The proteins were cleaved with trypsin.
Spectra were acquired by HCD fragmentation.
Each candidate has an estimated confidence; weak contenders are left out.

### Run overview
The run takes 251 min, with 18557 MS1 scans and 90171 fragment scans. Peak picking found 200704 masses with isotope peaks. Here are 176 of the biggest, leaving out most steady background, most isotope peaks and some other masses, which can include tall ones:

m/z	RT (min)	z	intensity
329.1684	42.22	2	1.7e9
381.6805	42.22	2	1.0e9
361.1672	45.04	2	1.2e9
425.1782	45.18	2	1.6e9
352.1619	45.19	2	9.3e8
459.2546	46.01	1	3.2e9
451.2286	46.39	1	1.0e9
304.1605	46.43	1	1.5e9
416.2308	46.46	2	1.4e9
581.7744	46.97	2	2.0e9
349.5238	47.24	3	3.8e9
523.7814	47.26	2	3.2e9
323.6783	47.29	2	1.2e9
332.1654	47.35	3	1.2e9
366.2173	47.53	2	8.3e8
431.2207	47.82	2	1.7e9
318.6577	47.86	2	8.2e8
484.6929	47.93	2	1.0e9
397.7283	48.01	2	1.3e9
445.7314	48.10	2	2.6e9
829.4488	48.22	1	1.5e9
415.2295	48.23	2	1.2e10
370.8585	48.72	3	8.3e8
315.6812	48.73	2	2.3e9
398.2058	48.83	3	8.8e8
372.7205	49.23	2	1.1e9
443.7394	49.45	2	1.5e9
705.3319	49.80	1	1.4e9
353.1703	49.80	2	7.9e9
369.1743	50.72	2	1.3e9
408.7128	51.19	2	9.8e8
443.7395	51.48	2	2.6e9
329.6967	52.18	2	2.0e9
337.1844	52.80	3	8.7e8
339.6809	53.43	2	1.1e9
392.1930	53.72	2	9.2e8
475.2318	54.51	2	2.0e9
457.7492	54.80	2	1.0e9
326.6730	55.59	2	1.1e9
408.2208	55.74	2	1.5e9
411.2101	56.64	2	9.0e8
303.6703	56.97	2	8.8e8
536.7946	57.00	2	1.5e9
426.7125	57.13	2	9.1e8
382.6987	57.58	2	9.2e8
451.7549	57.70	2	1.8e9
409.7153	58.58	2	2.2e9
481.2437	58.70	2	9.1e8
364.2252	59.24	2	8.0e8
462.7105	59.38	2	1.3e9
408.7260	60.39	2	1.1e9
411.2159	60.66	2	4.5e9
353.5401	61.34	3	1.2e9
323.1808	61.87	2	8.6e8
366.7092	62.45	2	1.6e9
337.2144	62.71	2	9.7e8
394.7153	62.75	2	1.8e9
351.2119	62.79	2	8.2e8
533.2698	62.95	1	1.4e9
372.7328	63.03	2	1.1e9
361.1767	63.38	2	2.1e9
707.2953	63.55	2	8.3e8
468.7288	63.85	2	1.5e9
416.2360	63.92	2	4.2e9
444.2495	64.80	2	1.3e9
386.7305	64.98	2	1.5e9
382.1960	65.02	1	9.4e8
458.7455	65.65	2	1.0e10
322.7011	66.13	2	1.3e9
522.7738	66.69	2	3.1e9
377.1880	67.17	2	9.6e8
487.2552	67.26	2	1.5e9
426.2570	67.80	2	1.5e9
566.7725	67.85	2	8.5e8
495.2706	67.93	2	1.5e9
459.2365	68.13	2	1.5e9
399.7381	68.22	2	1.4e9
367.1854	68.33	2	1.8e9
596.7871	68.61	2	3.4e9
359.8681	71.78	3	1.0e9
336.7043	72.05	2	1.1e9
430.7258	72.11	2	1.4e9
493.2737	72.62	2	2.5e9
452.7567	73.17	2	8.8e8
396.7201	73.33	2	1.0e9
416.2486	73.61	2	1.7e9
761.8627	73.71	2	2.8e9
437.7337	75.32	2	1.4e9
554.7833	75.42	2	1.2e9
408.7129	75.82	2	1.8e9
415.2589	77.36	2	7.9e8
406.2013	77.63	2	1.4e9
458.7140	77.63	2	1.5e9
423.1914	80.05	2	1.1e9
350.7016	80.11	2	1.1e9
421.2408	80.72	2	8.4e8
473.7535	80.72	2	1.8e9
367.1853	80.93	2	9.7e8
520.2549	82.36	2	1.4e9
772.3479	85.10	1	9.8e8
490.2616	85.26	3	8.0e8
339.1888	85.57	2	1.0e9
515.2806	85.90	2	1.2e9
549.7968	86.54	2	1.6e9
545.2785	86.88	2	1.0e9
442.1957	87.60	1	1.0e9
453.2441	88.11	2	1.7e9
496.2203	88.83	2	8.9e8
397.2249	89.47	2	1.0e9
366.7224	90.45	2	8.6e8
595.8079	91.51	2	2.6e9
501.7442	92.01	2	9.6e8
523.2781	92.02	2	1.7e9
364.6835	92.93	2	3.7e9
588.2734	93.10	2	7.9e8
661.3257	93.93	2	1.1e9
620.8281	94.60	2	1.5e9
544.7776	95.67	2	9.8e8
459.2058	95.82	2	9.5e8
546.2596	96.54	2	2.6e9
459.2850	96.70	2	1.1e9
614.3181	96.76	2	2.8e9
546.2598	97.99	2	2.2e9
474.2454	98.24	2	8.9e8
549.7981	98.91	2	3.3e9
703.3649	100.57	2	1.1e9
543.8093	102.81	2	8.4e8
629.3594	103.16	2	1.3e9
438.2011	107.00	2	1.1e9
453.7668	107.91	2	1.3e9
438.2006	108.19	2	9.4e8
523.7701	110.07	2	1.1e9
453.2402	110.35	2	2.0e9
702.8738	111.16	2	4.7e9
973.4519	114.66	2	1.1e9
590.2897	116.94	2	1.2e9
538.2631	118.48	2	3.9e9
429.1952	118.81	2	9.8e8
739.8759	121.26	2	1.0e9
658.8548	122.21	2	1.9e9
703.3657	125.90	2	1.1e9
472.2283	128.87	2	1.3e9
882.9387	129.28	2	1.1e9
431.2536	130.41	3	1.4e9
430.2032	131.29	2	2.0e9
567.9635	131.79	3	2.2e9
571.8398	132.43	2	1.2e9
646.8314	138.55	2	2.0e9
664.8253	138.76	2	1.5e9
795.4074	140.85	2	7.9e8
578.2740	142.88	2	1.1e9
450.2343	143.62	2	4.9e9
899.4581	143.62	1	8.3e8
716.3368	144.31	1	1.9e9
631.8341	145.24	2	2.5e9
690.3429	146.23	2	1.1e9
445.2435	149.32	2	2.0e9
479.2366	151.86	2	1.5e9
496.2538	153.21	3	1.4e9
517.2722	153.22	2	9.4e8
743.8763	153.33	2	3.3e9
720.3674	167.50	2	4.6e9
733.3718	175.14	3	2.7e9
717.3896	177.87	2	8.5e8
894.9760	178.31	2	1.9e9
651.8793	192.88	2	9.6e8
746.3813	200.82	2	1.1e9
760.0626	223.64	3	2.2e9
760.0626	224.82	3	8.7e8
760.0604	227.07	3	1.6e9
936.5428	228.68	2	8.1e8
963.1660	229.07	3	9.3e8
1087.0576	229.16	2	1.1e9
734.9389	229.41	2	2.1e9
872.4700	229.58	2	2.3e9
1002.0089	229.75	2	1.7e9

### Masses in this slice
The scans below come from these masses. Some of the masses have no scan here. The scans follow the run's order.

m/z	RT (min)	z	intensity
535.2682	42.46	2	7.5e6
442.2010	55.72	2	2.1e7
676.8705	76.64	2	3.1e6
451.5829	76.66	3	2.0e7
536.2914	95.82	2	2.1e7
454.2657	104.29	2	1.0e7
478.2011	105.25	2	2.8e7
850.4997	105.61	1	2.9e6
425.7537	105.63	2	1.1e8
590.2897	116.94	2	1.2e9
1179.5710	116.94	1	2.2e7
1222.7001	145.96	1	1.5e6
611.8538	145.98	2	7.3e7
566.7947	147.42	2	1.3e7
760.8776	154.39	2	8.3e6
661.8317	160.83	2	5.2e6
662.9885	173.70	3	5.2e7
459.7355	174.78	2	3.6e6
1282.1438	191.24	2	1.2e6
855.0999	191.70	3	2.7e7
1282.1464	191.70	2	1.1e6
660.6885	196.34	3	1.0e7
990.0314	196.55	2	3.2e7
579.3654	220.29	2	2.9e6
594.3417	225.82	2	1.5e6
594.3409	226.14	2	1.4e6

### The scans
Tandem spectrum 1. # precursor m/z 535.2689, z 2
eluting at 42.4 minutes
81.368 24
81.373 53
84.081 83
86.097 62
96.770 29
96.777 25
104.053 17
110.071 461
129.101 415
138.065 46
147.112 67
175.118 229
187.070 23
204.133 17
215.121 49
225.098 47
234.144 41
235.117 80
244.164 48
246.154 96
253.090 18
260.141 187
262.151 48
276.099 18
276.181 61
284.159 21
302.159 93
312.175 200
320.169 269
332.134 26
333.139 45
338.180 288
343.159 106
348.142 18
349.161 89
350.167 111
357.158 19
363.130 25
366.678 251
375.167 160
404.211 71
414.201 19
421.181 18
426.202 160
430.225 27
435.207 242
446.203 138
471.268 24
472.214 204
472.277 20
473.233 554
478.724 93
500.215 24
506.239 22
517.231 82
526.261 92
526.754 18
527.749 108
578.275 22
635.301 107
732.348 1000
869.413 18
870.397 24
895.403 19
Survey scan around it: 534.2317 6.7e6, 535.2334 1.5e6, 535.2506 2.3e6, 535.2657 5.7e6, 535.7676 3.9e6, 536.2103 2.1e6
Best hit: LSHPGHEHR
Certainty: near certain
Peak annotations:
imm L/I 86.097
imm H 110.071
y1+ 175.118
int(SH) 225.098
int(HP) 235.117
y2+ 312.175
b3-H2O+ 320.169
b3+ 338.180
y6++ 366.678
int(PGHE) 421.181
y7-H2O++ 426.202
y7++ 435.207
y8++ 478.724
precursor-H2O++ 526.261
precursor-NH3++ 526.754
y4+ 578.275
y5+ 635.301
y6+ 732.348
y7+ 869.413
b8+ 895.403

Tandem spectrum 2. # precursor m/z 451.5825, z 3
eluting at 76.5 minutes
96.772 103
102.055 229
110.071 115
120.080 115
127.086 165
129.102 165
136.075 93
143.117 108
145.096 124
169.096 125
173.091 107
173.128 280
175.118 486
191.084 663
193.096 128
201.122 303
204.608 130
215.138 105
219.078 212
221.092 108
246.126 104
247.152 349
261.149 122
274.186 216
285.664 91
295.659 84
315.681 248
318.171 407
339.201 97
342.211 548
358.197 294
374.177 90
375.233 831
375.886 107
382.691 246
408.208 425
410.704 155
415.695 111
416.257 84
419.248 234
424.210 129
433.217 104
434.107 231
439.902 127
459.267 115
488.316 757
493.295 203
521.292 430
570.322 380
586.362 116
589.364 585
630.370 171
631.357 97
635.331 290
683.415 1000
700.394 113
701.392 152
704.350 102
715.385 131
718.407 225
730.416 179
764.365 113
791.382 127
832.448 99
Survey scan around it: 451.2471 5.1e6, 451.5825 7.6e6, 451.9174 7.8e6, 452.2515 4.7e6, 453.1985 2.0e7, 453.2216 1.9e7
Best hit: RHGGLNQ[Deamidated]TITVR
Certainty: near certain
Peak annotations:
imm H 110.071
int(TV-CO) 173.128
y1+ 175.118
int(TV) 201.122
b4++ 204.608
int(TI) 215.138
b5++ 261.149
y2+ 274.186
b6++ 318.171
b7-NH3++ 374.177
y3+ 375.233
b7++ 382.691
b4+ 408.208
b8-H2O++ 424.210
b8++ 433.217
y4+ 488.316
a5+ 493.295
b5+ 521.292
y5+ 589.364
b6+ 635.331
y6-H2O+ 700.394
y6+ 718.407
y7+ 832.448

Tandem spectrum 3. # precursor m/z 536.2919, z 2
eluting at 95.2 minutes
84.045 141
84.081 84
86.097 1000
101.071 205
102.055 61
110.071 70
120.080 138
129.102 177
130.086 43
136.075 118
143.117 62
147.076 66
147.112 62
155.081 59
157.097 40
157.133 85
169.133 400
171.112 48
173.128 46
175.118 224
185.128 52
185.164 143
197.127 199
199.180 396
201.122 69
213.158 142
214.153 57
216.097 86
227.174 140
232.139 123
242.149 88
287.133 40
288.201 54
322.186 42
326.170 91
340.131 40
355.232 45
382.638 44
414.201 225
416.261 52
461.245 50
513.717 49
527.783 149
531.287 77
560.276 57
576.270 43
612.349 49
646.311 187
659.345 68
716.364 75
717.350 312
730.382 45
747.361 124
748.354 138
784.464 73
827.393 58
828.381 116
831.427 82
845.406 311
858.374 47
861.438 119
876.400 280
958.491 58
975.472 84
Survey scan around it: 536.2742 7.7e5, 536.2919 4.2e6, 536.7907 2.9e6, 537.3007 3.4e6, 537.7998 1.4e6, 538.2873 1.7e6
Best hit: ILQADDQLR
Certainty: near certain
Peak annotations:
imm Q-NH3 84.045
imm L/I 86.097
imm Q 101.071
y1+ 175.118
a2+ 199.180
int(LQ-CO) 214.153
b2+ 227.174
int(LQ) 242.149
y2+ 288.201
b3+ 355.232
y7-H2O++ 414.201
y3+ 416.261
precursor-NH3++ 527.783
y4+ 531.287
y5+ 646.311
y6+ 717.350
y7-H2O+ 827.393
y7-NH3+ 828.381
y7+ 845.406
y8+ 958.491

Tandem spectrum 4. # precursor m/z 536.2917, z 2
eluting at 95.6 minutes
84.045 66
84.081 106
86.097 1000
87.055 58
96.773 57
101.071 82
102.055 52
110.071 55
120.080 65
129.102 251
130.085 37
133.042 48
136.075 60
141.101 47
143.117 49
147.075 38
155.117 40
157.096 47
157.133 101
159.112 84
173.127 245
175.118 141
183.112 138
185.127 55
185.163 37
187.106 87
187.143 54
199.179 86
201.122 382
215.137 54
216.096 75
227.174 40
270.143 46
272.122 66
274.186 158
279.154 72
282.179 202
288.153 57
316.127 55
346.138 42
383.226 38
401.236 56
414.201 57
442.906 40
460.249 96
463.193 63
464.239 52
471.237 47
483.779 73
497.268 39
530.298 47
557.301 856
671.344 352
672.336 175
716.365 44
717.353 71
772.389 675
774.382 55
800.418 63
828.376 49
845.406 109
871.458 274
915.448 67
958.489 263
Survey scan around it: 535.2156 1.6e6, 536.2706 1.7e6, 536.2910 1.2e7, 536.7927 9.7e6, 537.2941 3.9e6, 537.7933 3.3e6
The same precursor as scan 3 and at about the same time. Recurring here: scan 3's b2+, y1+, y6+, y7+ and y8+.
Best hit: ILQADDQLR
Certainty: toss-up
Peak annotations:
imm Q-NH3 84.045
imm L/I 86.097
imm Q 101.071
y1+ 175.118
a2+ 199.179
b2+ 227.174
y7-H2O++ 414.201
y8-NH3++ 471.237
y6+ 717.353
y7-NH3+ 828.376
y7+ 845.406
y8+ 958.489

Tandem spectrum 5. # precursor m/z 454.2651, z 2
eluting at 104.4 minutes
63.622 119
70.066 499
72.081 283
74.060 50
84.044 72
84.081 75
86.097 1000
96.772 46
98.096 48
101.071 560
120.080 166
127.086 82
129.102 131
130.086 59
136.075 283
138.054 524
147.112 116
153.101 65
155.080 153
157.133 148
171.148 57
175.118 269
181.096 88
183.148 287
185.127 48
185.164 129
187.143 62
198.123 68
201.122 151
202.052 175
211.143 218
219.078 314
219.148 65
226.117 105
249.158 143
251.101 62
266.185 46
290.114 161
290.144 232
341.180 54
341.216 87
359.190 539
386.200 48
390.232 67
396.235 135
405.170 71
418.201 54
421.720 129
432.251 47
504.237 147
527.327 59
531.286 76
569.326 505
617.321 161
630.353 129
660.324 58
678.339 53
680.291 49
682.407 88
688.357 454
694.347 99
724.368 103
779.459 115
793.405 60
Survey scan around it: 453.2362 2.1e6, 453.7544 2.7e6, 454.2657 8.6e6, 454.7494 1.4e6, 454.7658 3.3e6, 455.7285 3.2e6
Best hit: [Carbamidomethyl]-APIPIPDK
Certainty: very likely
Peak annotations:
imm P 70.066
imm K-NH3 84.081
imm L/I 86.097
a1+ 101.071
y1-H2O+ 129.102
y1-NH3+ 130.086
y1+ 147.112
a2+ 198.123
b2+ 226.117
y3-H2O+ 341.180
y3+ 359.190
y7++ 390.232
y5+ 569.326
y6+ 682.407
y7+ 779.459

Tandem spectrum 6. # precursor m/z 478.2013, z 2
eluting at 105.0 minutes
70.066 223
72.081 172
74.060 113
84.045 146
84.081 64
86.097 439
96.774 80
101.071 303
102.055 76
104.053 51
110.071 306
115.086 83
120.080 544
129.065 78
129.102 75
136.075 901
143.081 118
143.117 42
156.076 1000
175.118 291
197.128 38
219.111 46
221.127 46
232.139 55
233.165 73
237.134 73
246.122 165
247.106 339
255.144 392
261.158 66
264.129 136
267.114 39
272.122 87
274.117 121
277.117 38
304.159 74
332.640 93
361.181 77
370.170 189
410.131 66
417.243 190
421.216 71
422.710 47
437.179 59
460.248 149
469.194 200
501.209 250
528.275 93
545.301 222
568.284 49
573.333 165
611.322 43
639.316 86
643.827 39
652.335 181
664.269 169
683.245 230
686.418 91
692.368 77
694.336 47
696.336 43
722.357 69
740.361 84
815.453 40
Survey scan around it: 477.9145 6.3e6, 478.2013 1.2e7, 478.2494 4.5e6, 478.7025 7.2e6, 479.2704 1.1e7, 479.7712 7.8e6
Best hit: QYYMDVH
Certainty: near certain
Peak annotations:
imm V 72.081
imm Q-NH3 84.045
a1+ 101.071
imm M 104.053
imm H 110.071
imm Y 136.075
y1+ 156.076
y2-H2O+ 237.134
y2+ 255.144
a2+ 264.129
b2-H2O+ 274.117
y5++ 332.640
y3+ 370.170
b3-H2O+ 437.179
precursor-H2O++ 469.194
y4+ 501.209
y5+ 664.269
b5-H2O+ 683.245

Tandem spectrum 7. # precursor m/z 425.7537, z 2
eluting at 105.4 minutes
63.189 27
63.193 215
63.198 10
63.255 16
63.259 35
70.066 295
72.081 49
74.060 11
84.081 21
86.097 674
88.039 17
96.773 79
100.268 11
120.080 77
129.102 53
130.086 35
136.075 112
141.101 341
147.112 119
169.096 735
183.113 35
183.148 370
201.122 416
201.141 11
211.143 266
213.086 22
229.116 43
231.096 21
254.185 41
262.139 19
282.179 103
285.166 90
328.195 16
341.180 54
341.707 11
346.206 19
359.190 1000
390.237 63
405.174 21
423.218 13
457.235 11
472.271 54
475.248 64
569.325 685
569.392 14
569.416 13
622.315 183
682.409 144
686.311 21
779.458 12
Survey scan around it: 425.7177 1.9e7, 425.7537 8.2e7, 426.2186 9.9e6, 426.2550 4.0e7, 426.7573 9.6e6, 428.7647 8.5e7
Against scan 5, the neutral mass is about 57.02 Da lighter. The peaks in common include that scan's y1+, y3+, y5+, y6+, y7+ and y7++. Moved by the same mass: scan 5's b2+ to 169.096.
Best hit: APIPIPDK
Certainty: near certain
Peak annotations:
imm P 70.066
imm K-NH3 84.081
imm L/I 86.097
imm D 88.039
y1-H2O+ 129.102
y1-NH3+ 130.086
a2+ 141.101
y1+ 147.112
b2+ 169.096
int(PI-CO) 183.148
int(PI) 211.143
int(PD) 213.086
a3+ 254.185
y2+ 262.139
b3+ 282.179
y5++ 285.166
y3-H2O+ 341.180
y6++ 341.707
y3+ 359.190
y7++ 390.237
int(PIPD) 423.218
y4+ 472.271
y5+ 569.325
y6+ 682.409
y7+ 779.458

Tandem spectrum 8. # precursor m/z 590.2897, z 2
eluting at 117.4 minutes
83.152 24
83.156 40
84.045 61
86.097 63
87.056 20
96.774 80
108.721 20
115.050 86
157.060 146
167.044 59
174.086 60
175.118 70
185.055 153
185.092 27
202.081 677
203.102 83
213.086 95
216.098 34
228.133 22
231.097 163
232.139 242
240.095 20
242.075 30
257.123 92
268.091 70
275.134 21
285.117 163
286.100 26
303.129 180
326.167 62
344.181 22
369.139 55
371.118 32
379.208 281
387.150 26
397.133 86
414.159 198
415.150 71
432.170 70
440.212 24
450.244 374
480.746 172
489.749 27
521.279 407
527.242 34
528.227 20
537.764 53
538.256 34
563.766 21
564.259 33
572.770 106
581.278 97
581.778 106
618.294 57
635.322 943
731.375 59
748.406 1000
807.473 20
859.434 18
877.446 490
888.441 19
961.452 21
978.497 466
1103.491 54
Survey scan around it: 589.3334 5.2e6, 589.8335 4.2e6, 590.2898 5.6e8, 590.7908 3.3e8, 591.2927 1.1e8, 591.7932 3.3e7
Best hit: SNTELNAAFGR
Certainty: near certain
Peak annotations:
imm E-H2O 84.045
imm L/I 86.097
imm N 87.056
a2+ 174.086
y1+ 175.118
b2-NH3+ 185.055
b2+ 202.081
int(TE-CO) 203.102
int(TE-H2O) 213.086
int(NT) 216.098
int(LN) 228.133
int(TE) 231.097
y2+ 232.139
int(NAA) 257.123
a3+ 275.134
b3-H2O+ 285.117
b3-NH3+ 286.100
b3+ 303.129
int(TEL-H2O) 326.167
int(TEL) 344.181
y3+ 379.208
b4-H2O+ 414.159
b4+ 432.170
y4+ 450.244
y9-H2O++ 480.746
y9++ 489.749
y5+ 521.279
b5-H2O+ 527.242
b5-NH3+ 528.227
y10-H2O++ 537.764
y10-NH3++ 538.256
precursor-H2O++ 581.278
precursor-NH3++ 581.778
y6-NH3+ 618.294
y6+ 635.322
y7-NH3+ 731.375
y7+ 748.406
y8-H2O+ 859.434
y8+ 877.446
y9+ 978.497

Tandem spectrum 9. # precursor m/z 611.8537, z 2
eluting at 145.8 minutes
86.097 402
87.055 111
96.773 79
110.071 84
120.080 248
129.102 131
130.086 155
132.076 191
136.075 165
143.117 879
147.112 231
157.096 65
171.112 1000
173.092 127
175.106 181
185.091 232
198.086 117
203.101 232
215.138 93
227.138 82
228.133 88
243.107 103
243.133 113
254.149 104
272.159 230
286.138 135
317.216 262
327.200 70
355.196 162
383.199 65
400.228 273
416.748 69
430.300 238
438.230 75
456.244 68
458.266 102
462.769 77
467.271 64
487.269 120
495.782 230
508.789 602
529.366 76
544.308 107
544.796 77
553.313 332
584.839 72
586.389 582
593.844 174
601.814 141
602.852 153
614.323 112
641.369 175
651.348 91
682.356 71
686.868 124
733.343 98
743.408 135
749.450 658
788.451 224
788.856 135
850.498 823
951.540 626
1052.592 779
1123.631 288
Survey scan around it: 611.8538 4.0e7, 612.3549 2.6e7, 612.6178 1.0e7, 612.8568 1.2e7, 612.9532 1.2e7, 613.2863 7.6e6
Best hit: VATTTYGVLGIK
Certainty: near certain
Peak annotations:
imm L/I 86.097
y1-H2O+ 129.102
y1-NH3+ 130.086
imm Y 136.075
a2+ 143.117
y1+ 147.112
int(GV) 157.096
b2+ 171.112
int(AT) 173.092
int(TT-CO) 175.106
int(TT-H2O) 185.091
int(TT) 203.101
b3-H2O+ 254.149
b3+ 272.159
y3+ 317.216
int(GVLG) 327.200
b4-H2O+ 355.196
y8-H2O++ 416.748
y4+ 430.300
b5-H2O+ 456.244
y9-H2O++ 467.271
y5+ 529.366
y11-H2O++ 553.313
y6+ 586.389
precursor-H2O++ 602.852
y7+ 749.450
y8+ 850.498
y9+ 951.540
y10+ 1052.592
y11+ 1123.631

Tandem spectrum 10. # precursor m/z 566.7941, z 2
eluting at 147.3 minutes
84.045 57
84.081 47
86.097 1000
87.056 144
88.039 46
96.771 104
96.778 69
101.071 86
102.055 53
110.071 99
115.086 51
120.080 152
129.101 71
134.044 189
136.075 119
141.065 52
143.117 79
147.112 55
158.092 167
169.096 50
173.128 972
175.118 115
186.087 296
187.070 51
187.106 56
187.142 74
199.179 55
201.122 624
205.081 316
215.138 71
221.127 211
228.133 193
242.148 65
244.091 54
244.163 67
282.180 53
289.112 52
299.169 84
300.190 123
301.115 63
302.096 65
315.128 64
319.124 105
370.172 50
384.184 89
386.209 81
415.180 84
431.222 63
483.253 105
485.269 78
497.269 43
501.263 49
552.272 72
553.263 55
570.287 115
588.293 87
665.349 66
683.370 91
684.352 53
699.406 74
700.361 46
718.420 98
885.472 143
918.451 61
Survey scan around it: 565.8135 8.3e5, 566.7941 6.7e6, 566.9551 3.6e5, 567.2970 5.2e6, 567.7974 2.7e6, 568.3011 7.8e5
Best hit: SIVSNSIINAD
Certainty: near certain
Peak annotations:
imm L/I 86.097
imm N 87.056
imm D 88.039
y1+ 134.044
int(NA-CO) 158.092
int(VS-H2O) 169.096
a2+ 173.128
int(NA) 186.087
y2-H2O+ 187.070
int(VS) 187.106
b2+ 201.122
y2+ 205.081
int(IN) 228.133
b3-H2O+ 282.180
int(SNS) 289.112
int(INA) 299.169
b3+ 300.190
y3-H2O+ 301.115
y3-NH3+ 302.096
y3+ 319.124
y4-NH3+ 415.180
b5-H2O+ 483.253
b5+ 501.263
b6-H2O+ 570.287
b6+ 588.293
b7-H2O+ 683.370
b7-NH3+ 684.352

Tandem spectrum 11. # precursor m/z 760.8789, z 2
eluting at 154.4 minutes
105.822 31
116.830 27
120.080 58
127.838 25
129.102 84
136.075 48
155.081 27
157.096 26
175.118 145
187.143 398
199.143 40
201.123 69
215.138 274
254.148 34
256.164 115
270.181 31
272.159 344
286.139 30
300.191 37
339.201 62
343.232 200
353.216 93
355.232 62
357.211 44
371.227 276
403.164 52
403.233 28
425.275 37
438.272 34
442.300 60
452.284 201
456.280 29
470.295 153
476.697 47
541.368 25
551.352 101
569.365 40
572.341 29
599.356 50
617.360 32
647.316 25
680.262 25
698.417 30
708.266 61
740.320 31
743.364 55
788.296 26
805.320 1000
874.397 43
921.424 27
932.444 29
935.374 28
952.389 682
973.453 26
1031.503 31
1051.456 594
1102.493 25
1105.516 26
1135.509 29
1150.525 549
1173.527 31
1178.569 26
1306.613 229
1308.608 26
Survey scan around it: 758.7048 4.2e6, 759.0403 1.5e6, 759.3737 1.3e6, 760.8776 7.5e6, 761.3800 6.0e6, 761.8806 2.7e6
Best hit: TVGIVVFPGSNC[Carbamidomethyl]DR
Certainty: very likely
Peak annotations:
imm F 120.080
int(VG-CO) 129.102
int(PG) 155.081
int(VG) 157.096
y1+ 175.118
int(VV) 199.143
b2+ 201.123
int(VGI) 270.181
a4+ 343.232
b4-H2O+ 353.216
b4+ 371.227
y7++ 403.164
a5+ 442.300
b5-H2O+ 452.284
b5+ 470.295
y8++ 476.697
a6+ 541.368
b6-H2O+ 551.352
b6+ 569.365
b7-H2O+ 698.417
y6+ 708.266
y7-NH3+ 788.296
y7+ 805.320
y8+ 952.389
y9+ 1051.456
y10+ 1150.525

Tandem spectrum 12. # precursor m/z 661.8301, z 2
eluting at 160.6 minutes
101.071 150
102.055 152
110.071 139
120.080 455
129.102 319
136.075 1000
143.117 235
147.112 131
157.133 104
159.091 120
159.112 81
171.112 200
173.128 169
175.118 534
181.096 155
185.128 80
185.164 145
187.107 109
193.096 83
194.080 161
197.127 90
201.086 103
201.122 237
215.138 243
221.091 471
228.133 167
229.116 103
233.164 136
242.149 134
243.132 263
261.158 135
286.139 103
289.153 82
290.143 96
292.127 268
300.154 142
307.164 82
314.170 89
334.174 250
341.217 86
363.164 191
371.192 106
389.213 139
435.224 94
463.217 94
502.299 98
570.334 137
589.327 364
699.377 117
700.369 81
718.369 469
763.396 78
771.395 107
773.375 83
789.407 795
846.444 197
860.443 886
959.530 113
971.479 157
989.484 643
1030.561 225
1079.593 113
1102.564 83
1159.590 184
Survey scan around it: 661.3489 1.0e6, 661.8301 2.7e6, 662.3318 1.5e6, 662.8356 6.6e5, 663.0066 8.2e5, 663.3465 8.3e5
Best hit: YGLEAAESIVDR
Certainty: near certain
Peak annotations:
imm E 102.055
imm Y 136.075
int(GL-CO) 143.117
int(GL) 171.112
int(SI-CO) 173.128
y1+ 175.118
a2+ 193.096
int(EA) 201.086
int(SI) 201.122
int(LE-CO) 215.138
b2+ 221.091
int(LE) 243.132
y2+ 290.143
int(GLE) 300.154
int(LEA) 314.170
b3+ 334.174
int(GLEA) 371.192
y3+ 389.213
a4+ 435.224
b4+ 463.217
y4+ 502.299
y5+ 589.327
y6+ 718.369
y7-H2O+ 771.395
y7+ 789.407
y8+ 860.443
y9-H2O+ 971.479
y9+ 989.484
y10+ 1102.564
y11+ 1159.590

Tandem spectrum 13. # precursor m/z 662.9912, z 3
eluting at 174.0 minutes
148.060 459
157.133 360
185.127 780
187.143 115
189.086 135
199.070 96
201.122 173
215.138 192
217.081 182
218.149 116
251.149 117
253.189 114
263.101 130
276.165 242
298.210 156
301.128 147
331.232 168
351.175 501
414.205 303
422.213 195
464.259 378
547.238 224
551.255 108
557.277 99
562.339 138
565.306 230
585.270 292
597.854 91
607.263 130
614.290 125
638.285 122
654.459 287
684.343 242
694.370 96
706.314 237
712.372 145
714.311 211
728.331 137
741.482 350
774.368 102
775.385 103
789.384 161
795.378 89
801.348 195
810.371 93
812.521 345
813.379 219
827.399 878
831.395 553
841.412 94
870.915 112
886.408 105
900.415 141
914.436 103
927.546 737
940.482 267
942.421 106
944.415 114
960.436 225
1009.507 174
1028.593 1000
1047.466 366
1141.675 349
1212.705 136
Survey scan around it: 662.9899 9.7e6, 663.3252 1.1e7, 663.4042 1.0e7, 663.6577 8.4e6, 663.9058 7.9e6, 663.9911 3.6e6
Best hit: VNHITFDLSEGNLHYVE
Certainty: near certain
Peak annotations:
y1+ 148.060
b3+ 351.175
b7++ 414.205
int(GNLH) 422.213
b4+ 464.259
b5+ 565.306
b6+ 712.372
y6+ 774.368
b14++ 789.384
b7-NH3+ 810.371
y7-H2O+ 813.379
b7+ 827.399
y7+ 831.395
b15++ 870.915
b8+ 940.482
y8-H2O+ 942.421
y8+ 960.436
b9-H2O+ 1009.507
y9+ 1047.466

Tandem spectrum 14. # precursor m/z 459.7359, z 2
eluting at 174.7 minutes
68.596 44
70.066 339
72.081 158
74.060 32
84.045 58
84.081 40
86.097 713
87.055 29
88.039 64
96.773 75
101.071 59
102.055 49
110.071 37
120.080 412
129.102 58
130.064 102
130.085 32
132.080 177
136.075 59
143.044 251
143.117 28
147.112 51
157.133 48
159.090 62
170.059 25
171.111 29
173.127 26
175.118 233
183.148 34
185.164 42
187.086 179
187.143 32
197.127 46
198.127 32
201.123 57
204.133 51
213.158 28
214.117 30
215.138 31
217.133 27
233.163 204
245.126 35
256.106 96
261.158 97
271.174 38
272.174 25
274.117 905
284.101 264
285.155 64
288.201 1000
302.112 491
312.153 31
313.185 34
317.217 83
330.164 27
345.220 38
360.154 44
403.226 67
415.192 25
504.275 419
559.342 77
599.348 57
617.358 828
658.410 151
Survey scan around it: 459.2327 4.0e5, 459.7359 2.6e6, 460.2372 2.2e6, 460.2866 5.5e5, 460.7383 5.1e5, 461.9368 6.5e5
Best hit: DWLTDIR
Certainty: very likely
Peak annotations:
imm T 74.060
imm L/I 86.097
a1+ 88.039
imm W 159.090
y1+ 175.118
int(LT-CO) 187.143
int(LT-H2O) 197.127
int(LT) 215.138
y2-NH3+ 271.174
a2+ 274.117
b2-H2O+ 284.101
y2+ 288.201
b2+ 302.112
int(LTD-H2O) 312.153
int(LTD) 330.164
y3+ 403.226
b3+ 415.192
y4+ 504.275
y5-H2O+ 599.348
y5+ 617.358

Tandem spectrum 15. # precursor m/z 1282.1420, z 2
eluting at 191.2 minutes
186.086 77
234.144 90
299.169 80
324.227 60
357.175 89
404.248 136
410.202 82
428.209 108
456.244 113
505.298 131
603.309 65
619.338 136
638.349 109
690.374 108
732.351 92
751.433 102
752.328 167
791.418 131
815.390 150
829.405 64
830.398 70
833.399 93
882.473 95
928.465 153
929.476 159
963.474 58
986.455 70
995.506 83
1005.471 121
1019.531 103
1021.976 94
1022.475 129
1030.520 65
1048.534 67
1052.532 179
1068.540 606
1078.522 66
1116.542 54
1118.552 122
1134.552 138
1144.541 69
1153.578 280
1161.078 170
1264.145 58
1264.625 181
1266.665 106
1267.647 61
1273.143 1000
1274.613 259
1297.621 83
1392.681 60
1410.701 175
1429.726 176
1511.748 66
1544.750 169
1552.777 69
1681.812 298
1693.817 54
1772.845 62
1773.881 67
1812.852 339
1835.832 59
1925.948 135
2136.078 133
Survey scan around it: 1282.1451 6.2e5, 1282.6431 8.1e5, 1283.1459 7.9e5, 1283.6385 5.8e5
Best hit: ELGQPIIMHDYITGGFTANTGLSK
Certainty: near certain
Peak annotations:
int(GQ) 186.086
y2+ 234.144
int(LGQ) 299.169
int(PII) 324.227
y4+ 404.248
b4-H2O+ 410.202
b4+ 428.209
y5+ 505.298
y6+ 619.338
b6+ 638.349
y7+ 690.374
b7+ 751.433
y8+ 791.418
b8+ 882.473
y18++ 963.474
y10+ 995.506
b9+ 1019.531
y11+ 1052.532
y20++ 1068.540
b10-H2O+ 1116.542
b10+ 1134.552
y12+ 1153.578
y22++ 1161.078
y13+ 1266.665
precursor-H2O++ 1273.143
b11+ 1297.621
b12-H2O+ 1392.681
b12+ 1410.701
y14+ 1429.726
b13+ 1511.748
y15+ 1544.750
y16+ 1681.812
b16+ 1772.845
y17+ 1812.852
y18+ 1925.948
y20+ 2136.078

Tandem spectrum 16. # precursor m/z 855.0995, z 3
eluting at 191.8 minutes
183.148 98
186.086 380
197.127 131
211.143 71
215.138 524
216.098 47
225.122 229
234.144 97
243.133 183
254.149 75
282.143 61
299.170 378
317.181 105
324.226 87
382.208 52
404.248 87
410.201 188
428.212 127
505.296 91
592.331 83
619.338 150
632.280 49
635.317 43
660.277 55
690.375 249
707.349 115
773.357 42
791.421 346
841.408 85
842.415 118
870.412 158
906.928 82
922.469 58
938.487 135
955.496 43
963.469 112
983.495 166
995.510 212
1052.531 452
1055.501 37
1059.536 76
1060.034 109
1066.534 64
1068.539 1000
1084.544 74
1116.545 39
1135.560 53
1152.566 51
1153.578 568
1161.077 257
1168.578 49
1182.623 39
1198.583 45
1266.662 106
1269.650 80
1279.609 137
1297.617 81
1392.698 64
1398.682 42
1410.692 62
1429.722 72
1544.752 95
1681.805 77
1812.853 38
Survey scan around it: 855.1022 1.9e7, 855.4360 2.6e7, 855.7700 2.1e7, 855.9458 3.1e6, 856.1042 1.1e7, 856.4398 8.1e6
The same neutral mass as scan 15, in a different charge state. Recurring here: scan 15's y13+, y14+, y15+, y16+, y17+, y18++, y20++ and y22++.
Best hit: ELGQPIIMHDYITGGFTANTGLSK
Certainty: near certain
Peak annotations:
int(PI-CO) 183.148
int(GQ) 186.086
int(PI) 211.143
a2+ 215.138
int(NT) 216.098
b2-H2O+ 225.122
y2+ 234.144
b2+ 243.133
b3-H2O+ 282.143
int(LGQ) 299.170
int(PII) 324.226
y4+ 404.248
b4-H2O+ 410.201
b4+ 428.212
y5+ 505.296
y6+ 619.338
y7+ 690.375
int(PIIMHD) 707.349
y8+ 791.421
y16++ 841.408
y17++ 906.928
y9+ 938.487
y18++ 963.469
y10+ 995.510
y11+ 1052.531
y20-H2O++ 1059.536
y20-H2O++ M+1 1060.034
y20++ 1068.539
b10-H2O+ 1116.545
y12-H2O+ 1135.560
y22-NH3++ 1152.566
y12+ 1153.578
y22++ 1161.077
y13+ 1266.662
b11-H2O+ 1279.609
b11+ 1297.617
b12-H2O+ 1392.698
b12+ 1410.692
y14+ 1429.722
y15+ 1544.752
y16+ 1681.805
y17+ 1812.853

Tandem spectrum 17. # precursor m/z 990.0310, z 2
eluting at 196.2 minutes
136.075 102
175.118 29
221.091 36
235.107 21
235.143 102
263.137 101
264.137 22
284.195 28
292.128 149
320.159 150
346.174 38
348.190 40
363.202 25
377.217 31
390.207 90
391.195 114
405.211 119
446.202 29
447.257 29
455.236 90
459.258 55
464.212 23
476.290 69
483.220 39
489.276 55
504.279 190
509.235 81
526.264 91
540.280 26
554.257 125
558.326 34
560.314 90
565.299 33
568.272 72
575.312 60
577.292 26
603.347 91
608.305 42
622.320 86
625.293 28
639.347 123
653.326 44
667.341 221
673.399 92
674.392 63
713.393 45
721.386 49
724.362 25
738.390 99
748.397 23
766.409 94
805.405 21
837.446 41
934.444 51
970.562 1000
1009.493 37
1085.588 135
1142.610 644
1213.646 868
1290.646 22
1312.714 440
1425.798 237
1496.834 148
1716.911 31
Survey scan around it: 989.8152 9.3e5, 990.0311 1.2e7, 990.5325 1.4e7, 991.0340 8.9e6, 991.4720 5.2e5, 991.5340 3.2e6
Best hit: YVGYAVIAGDPSILAVNTR
Certainty: near certain
Peak annotations:
imm Y 136.075
y1+ 175.118
int(GY) 221.091
int(YA) 235.107
a2+ 235.143
b2+ 263.137
int(AVI) 284.195
int(GYA) 292.128
b3+ 320.159
y3+ 390.207
int(VGYA) 391.195
int(YAVI) 447.257
b4+ 483.220
y4+ 489.276
a5+ 526.264
b5+ 554.257
y5+ 560.314
b6+ 653.326
y6+ 673.399
b7-H2O+ 748.397
b7+ 766.409
b8+ 837.446
y9+ 970.562
b10+ 1009.493
y10+ 1085.588
y11+ 1142.610
y12+ 1213.646
y14+ 1425.798
y15+ 1496.834
y17+ 1716.911

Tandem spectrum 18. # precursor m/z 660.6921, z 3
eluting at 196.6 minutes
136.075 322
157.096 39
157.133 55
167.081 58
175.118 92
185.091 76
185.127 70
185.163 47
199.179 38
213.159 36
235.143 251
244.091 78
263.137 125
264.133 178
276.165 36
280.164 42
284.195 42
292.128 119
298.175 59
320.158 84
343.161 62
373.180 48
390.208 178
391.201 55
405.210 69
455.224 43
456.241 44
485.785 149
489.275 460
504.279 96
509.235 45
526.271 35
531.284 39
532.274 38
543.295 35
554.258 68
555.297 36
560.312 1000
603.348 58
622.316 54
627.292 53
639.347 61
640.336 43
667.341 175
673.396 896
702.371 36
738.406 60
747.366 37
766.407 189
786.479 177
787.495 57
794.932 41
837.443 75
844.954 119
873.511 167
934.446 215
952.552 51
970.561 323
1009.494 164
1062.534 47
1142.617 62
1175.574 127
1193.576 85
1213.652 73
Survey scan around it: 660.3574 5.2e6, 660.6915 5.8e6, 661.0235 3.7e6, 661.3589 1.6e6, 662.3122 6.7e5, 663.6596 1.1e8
Best hit: YVGYAVIAGDPSILAVNTR as its M+1 isotope
Certainty: near certain
Peak annotations:
imm Y 136.075
int(VG) 157.096
int(IA-CO) 157.133
int(PS-H2O) 167.081
y1+ 175.118
int(PS) 185.091
int(IA) 185.127
int(VI-CO) 185.163
int(VI) 213.159
a2+ 235.143
int(AGD) 244.091
b2+ 263.137
y2+ 276.165
int(PSI-H2O) 280.164
int(AVI) 284.195
int(GYA) 292.128
int(PSI) 298.175
b3+ 320.158
y3-NH3+ 373.180
y3+ 390.208
y9++ 485.785
y4+ 489.275
y10++ 543.295
b5+ 554.258
y5+ 560.312
y6+ 673.396
b7+ 766.407
y7+ 786.479
b8+ 837.443
y8+ 873.511
y9-H2O+ 952.552
y9+ 970.561
b10+ 1009.494
y11+ 1142.617
b12-H2O+ 1175.574
b12+ 1193.576
y12+ 1213.652

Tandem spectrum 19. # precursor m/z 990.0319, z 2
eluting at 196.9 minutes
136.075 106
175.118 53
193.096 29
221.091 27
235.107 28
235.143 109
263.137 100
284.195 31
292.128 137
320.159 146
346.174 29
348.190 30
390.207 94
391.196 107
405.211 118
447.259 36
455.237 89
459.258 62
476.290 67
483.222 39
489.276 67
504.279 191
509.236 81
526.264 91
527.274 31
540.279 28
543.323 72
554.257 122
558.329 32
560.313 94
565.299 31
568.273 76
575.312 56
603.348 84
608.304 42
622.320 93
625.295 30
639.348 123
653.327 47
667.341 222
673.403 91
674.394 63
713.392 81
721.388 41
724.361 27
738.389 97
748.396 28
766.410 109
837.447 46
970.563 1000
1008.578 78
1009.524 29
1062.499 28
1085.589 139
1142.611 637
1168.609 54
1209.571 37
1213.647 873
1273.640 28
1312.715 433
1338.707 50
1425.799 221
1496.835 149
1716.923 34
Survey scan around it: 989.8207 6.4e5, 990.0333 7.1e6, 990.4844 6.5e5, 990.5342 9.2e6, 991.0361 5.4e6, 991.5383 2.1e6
The same precursor as scan 17. Recurring here: that scan's y6+, y9+, y10+, y11+, y12+, y14+, y15+ and y17+.
Best hit: YVGYAVIAGDPSILAVNTR
Certainty: near certain
Peak annotations:
imm Y 136.075
y1+ 175.118
int(GY-CO) 193.096
int(GY) 221.091
int(YA) 235.107
a2+ 235.143
b2+ 263.137
int(AVI) 284.195
int(GYA) 292.128
b3+ 320.159
y3+ 390.207
int(VGYA) 391.196
int(YAVI) 447.259
b4+ 483.222
y4+ 489.276
a5+ 526.264
b5+ 554.257
y5+ 560.313
b6+ 653.327
y6+ 673.403
b7-H2O+ 748.396
b7+ 766.410
b8+ 837.447
y9+ 970.563
y10+ 1085.589
y11+ 1142.611
y12+ 1213.647
y14+ 1425.799
y15+ 1496.835
y17+ 1716.923

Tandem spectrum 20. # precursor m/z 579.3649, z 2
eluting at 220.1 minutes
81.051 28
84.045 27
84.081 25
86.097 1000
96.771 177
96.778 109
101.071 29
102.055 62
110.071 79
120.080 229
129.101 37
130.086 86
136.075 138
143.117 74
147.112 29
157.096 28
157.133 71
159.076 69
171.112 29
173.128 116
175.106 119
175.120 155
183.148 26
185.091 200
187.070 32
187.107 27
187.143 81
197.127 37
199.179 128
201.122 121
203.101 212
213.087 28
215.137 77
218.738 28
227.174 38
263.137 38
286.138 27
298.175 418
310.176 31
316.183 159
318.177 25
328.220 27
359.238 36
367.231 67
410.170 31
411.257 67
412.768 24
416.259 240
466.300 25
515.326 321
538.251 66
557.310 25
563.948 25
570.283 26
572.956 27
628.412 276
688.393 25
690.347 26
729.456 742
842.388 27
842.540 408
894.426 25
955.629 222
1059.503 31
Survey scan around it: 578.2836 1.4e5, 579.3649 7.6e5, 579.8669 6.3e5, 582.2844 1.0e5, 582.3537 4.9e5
Best hit: TTLLTLVGALR
Certainty: near certain
Peak annotations:
imm L/I 86.097
int(VG-CO) 129.101
int(VG) 157.096
a2+ 175.106
y1+ 175.120
b2-H2O+ 185.091
int(TL-CO) 187.143
int(TL-H2O) 197.127
int(LL-CO) 199.179
b2+ 203.101
int(TL) 215.137
int(LL) 227.174
b3-H2O+ 298.175
b3+ 316.183
int(TLL) 328.220
y3+ 359.238
b4-H2O+ 411.257
y8-H2O++ 412.768
y4+ 416.259
y5+ 515.326
y6+ 628.412
y7+ 729.456
y8+ 842.540
y9+ 955.629

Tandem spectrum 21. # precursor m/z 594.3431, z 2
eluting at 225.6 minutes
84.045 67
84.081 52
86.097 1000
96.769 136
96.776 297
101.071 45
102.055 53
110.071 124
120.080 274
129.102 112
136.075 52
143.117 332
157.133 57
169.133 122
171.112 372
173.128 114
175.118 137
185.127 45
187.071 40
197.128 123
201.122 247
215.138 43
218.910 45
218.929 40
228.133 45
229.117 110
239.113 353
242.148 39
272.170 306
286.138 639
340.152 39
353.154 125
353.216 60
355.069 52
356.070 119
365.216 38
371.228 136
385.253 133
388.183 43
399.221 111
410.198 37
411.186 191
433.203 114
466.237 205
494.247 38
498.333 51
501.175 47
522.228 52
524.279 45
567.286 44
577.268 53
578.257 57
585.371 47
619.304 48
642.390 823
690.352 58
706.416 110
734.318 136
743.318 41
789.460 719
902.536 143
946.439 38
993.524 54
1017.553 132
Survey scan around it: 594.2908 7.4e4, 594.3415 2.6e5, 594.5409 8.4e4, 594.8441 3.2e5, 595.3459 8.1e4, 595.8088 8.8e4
Best hit: GLDLFGSLLPR
Certainty: near certain
Peak annotations:
imm L/I 86.097
imm F 120.080
a2+ 143.117
b2+ 171.112
int(SL-CO) 173.128
y1+ 175.118
int(SL) 201.122
int(LD) 229.117
y2+ 272.170
b3+ 286.138
a4+ 371.228
y3+ 385.253
b4+ 399.221
int(DLFG) 433.203
y4+ 498.333
y5+ 585.371
y6+ 642.390
y7+ 789.460
y8+ 902.536

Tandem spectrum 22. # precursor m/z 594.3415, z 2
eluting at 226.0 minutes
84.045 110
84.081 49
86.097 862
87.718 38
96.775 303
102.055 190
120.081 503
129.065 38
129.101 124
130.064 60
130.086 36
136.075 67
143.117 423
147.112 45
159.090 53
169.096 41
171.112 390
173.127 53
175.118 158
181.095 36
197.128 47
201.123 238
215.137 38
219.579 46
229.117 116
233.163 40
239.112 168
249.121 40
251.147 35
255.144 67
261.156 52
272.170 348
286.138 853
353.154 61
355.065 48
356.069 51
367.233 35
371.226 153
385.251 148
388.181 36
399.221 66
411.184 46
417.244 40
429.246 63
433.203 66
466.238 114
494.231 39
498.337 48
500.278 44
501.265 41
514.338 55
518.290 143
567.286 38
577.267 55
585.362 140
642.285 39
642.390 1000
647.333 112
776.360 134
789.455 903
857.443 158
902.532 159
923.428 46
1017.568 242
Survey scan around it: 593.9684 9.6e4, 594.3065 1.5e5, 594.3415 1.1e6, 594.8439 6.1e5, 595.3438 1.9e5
Same precursor as scan 21 and at about the same time. Recurring here: scan 21's y1+, y2+, y3+, y4+, y5+, y6+, y7+ and y8+.
Best hit: GLDLFGSLLPR
Certainty: near certain
Peak annotations:
imm L/I 86.097
imm F 120.081
a2+ 143.117
b2+ 171.112
int(SL-CO) 173.127
y1+ 175.118
int(SL) 201.123
int(LD) 229.117
int(LF-CO) 233.163
y2-NH3+ 255.144
int(LF) 261.156
y2+ 272.170
b3+ 286.138
a4+ 371.226
y3+ 385.251
b4+ 399.221
int(DLFG) 433.203
y4+ 498.337
y9-H2O++ 500.278
y5+ 585.362
y6+ 642.390
y7+ 789.455
y8+ 902.532
y9+ 1017.568

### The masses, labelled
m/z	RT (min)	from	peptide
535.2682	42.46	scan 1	LSHPGHEHR
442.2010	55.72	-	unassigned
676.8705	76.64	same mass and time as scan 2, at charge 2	RHGGLNQ[Deamidated]TITVR
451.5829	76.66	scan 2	RHGGLNQ[Deamidated]TITVR
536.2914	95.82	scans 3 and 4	ILQADDQLR
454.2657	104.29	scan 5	[Carbamidomethyl]-APIPIPDK
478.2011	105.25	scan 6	QYYMDVH
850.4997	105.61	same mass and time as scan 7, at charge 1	APIPIPDK
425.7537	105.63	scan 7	APIPIPDK
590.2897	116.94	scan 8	SNTELNAAFGR
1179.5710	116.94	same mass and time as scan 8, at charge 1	SNTELNAAFGR
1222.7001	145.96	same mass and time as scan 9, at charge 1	VATTTYGVLGIK
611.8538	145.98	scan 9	VATTTYGVLGIK
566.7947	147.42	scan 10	SIVSNSIINAD
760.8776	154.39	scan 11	TVGIVVFPGSNC[Carbamidomethyl]DR
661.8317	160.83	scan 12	YGLEAAESIVDR
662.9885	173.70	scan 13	VNHITFDLSEGNLHYVE
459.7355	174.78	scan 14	DWLTDIR
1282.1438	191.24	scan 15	ELGQPIIMHDYITGGFTANTGLSK
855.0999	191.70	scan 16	ELGQPIIMHDYITGGFTANTGLSK
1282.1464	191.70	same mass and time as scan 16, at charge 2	ELGQPIIMHDYITGGFTANTGLSK
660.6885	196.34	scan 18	YVGYAVIAGDPSILAVNTR as its M+1 isotope
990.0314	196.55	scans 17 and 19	YVGYAVIAGDPSILAVNTR
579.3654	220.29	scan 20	TTLLTLVGALR
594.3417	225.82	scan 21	GLDLFGSLLPR
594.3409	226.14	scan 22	GLDLFGSLLPR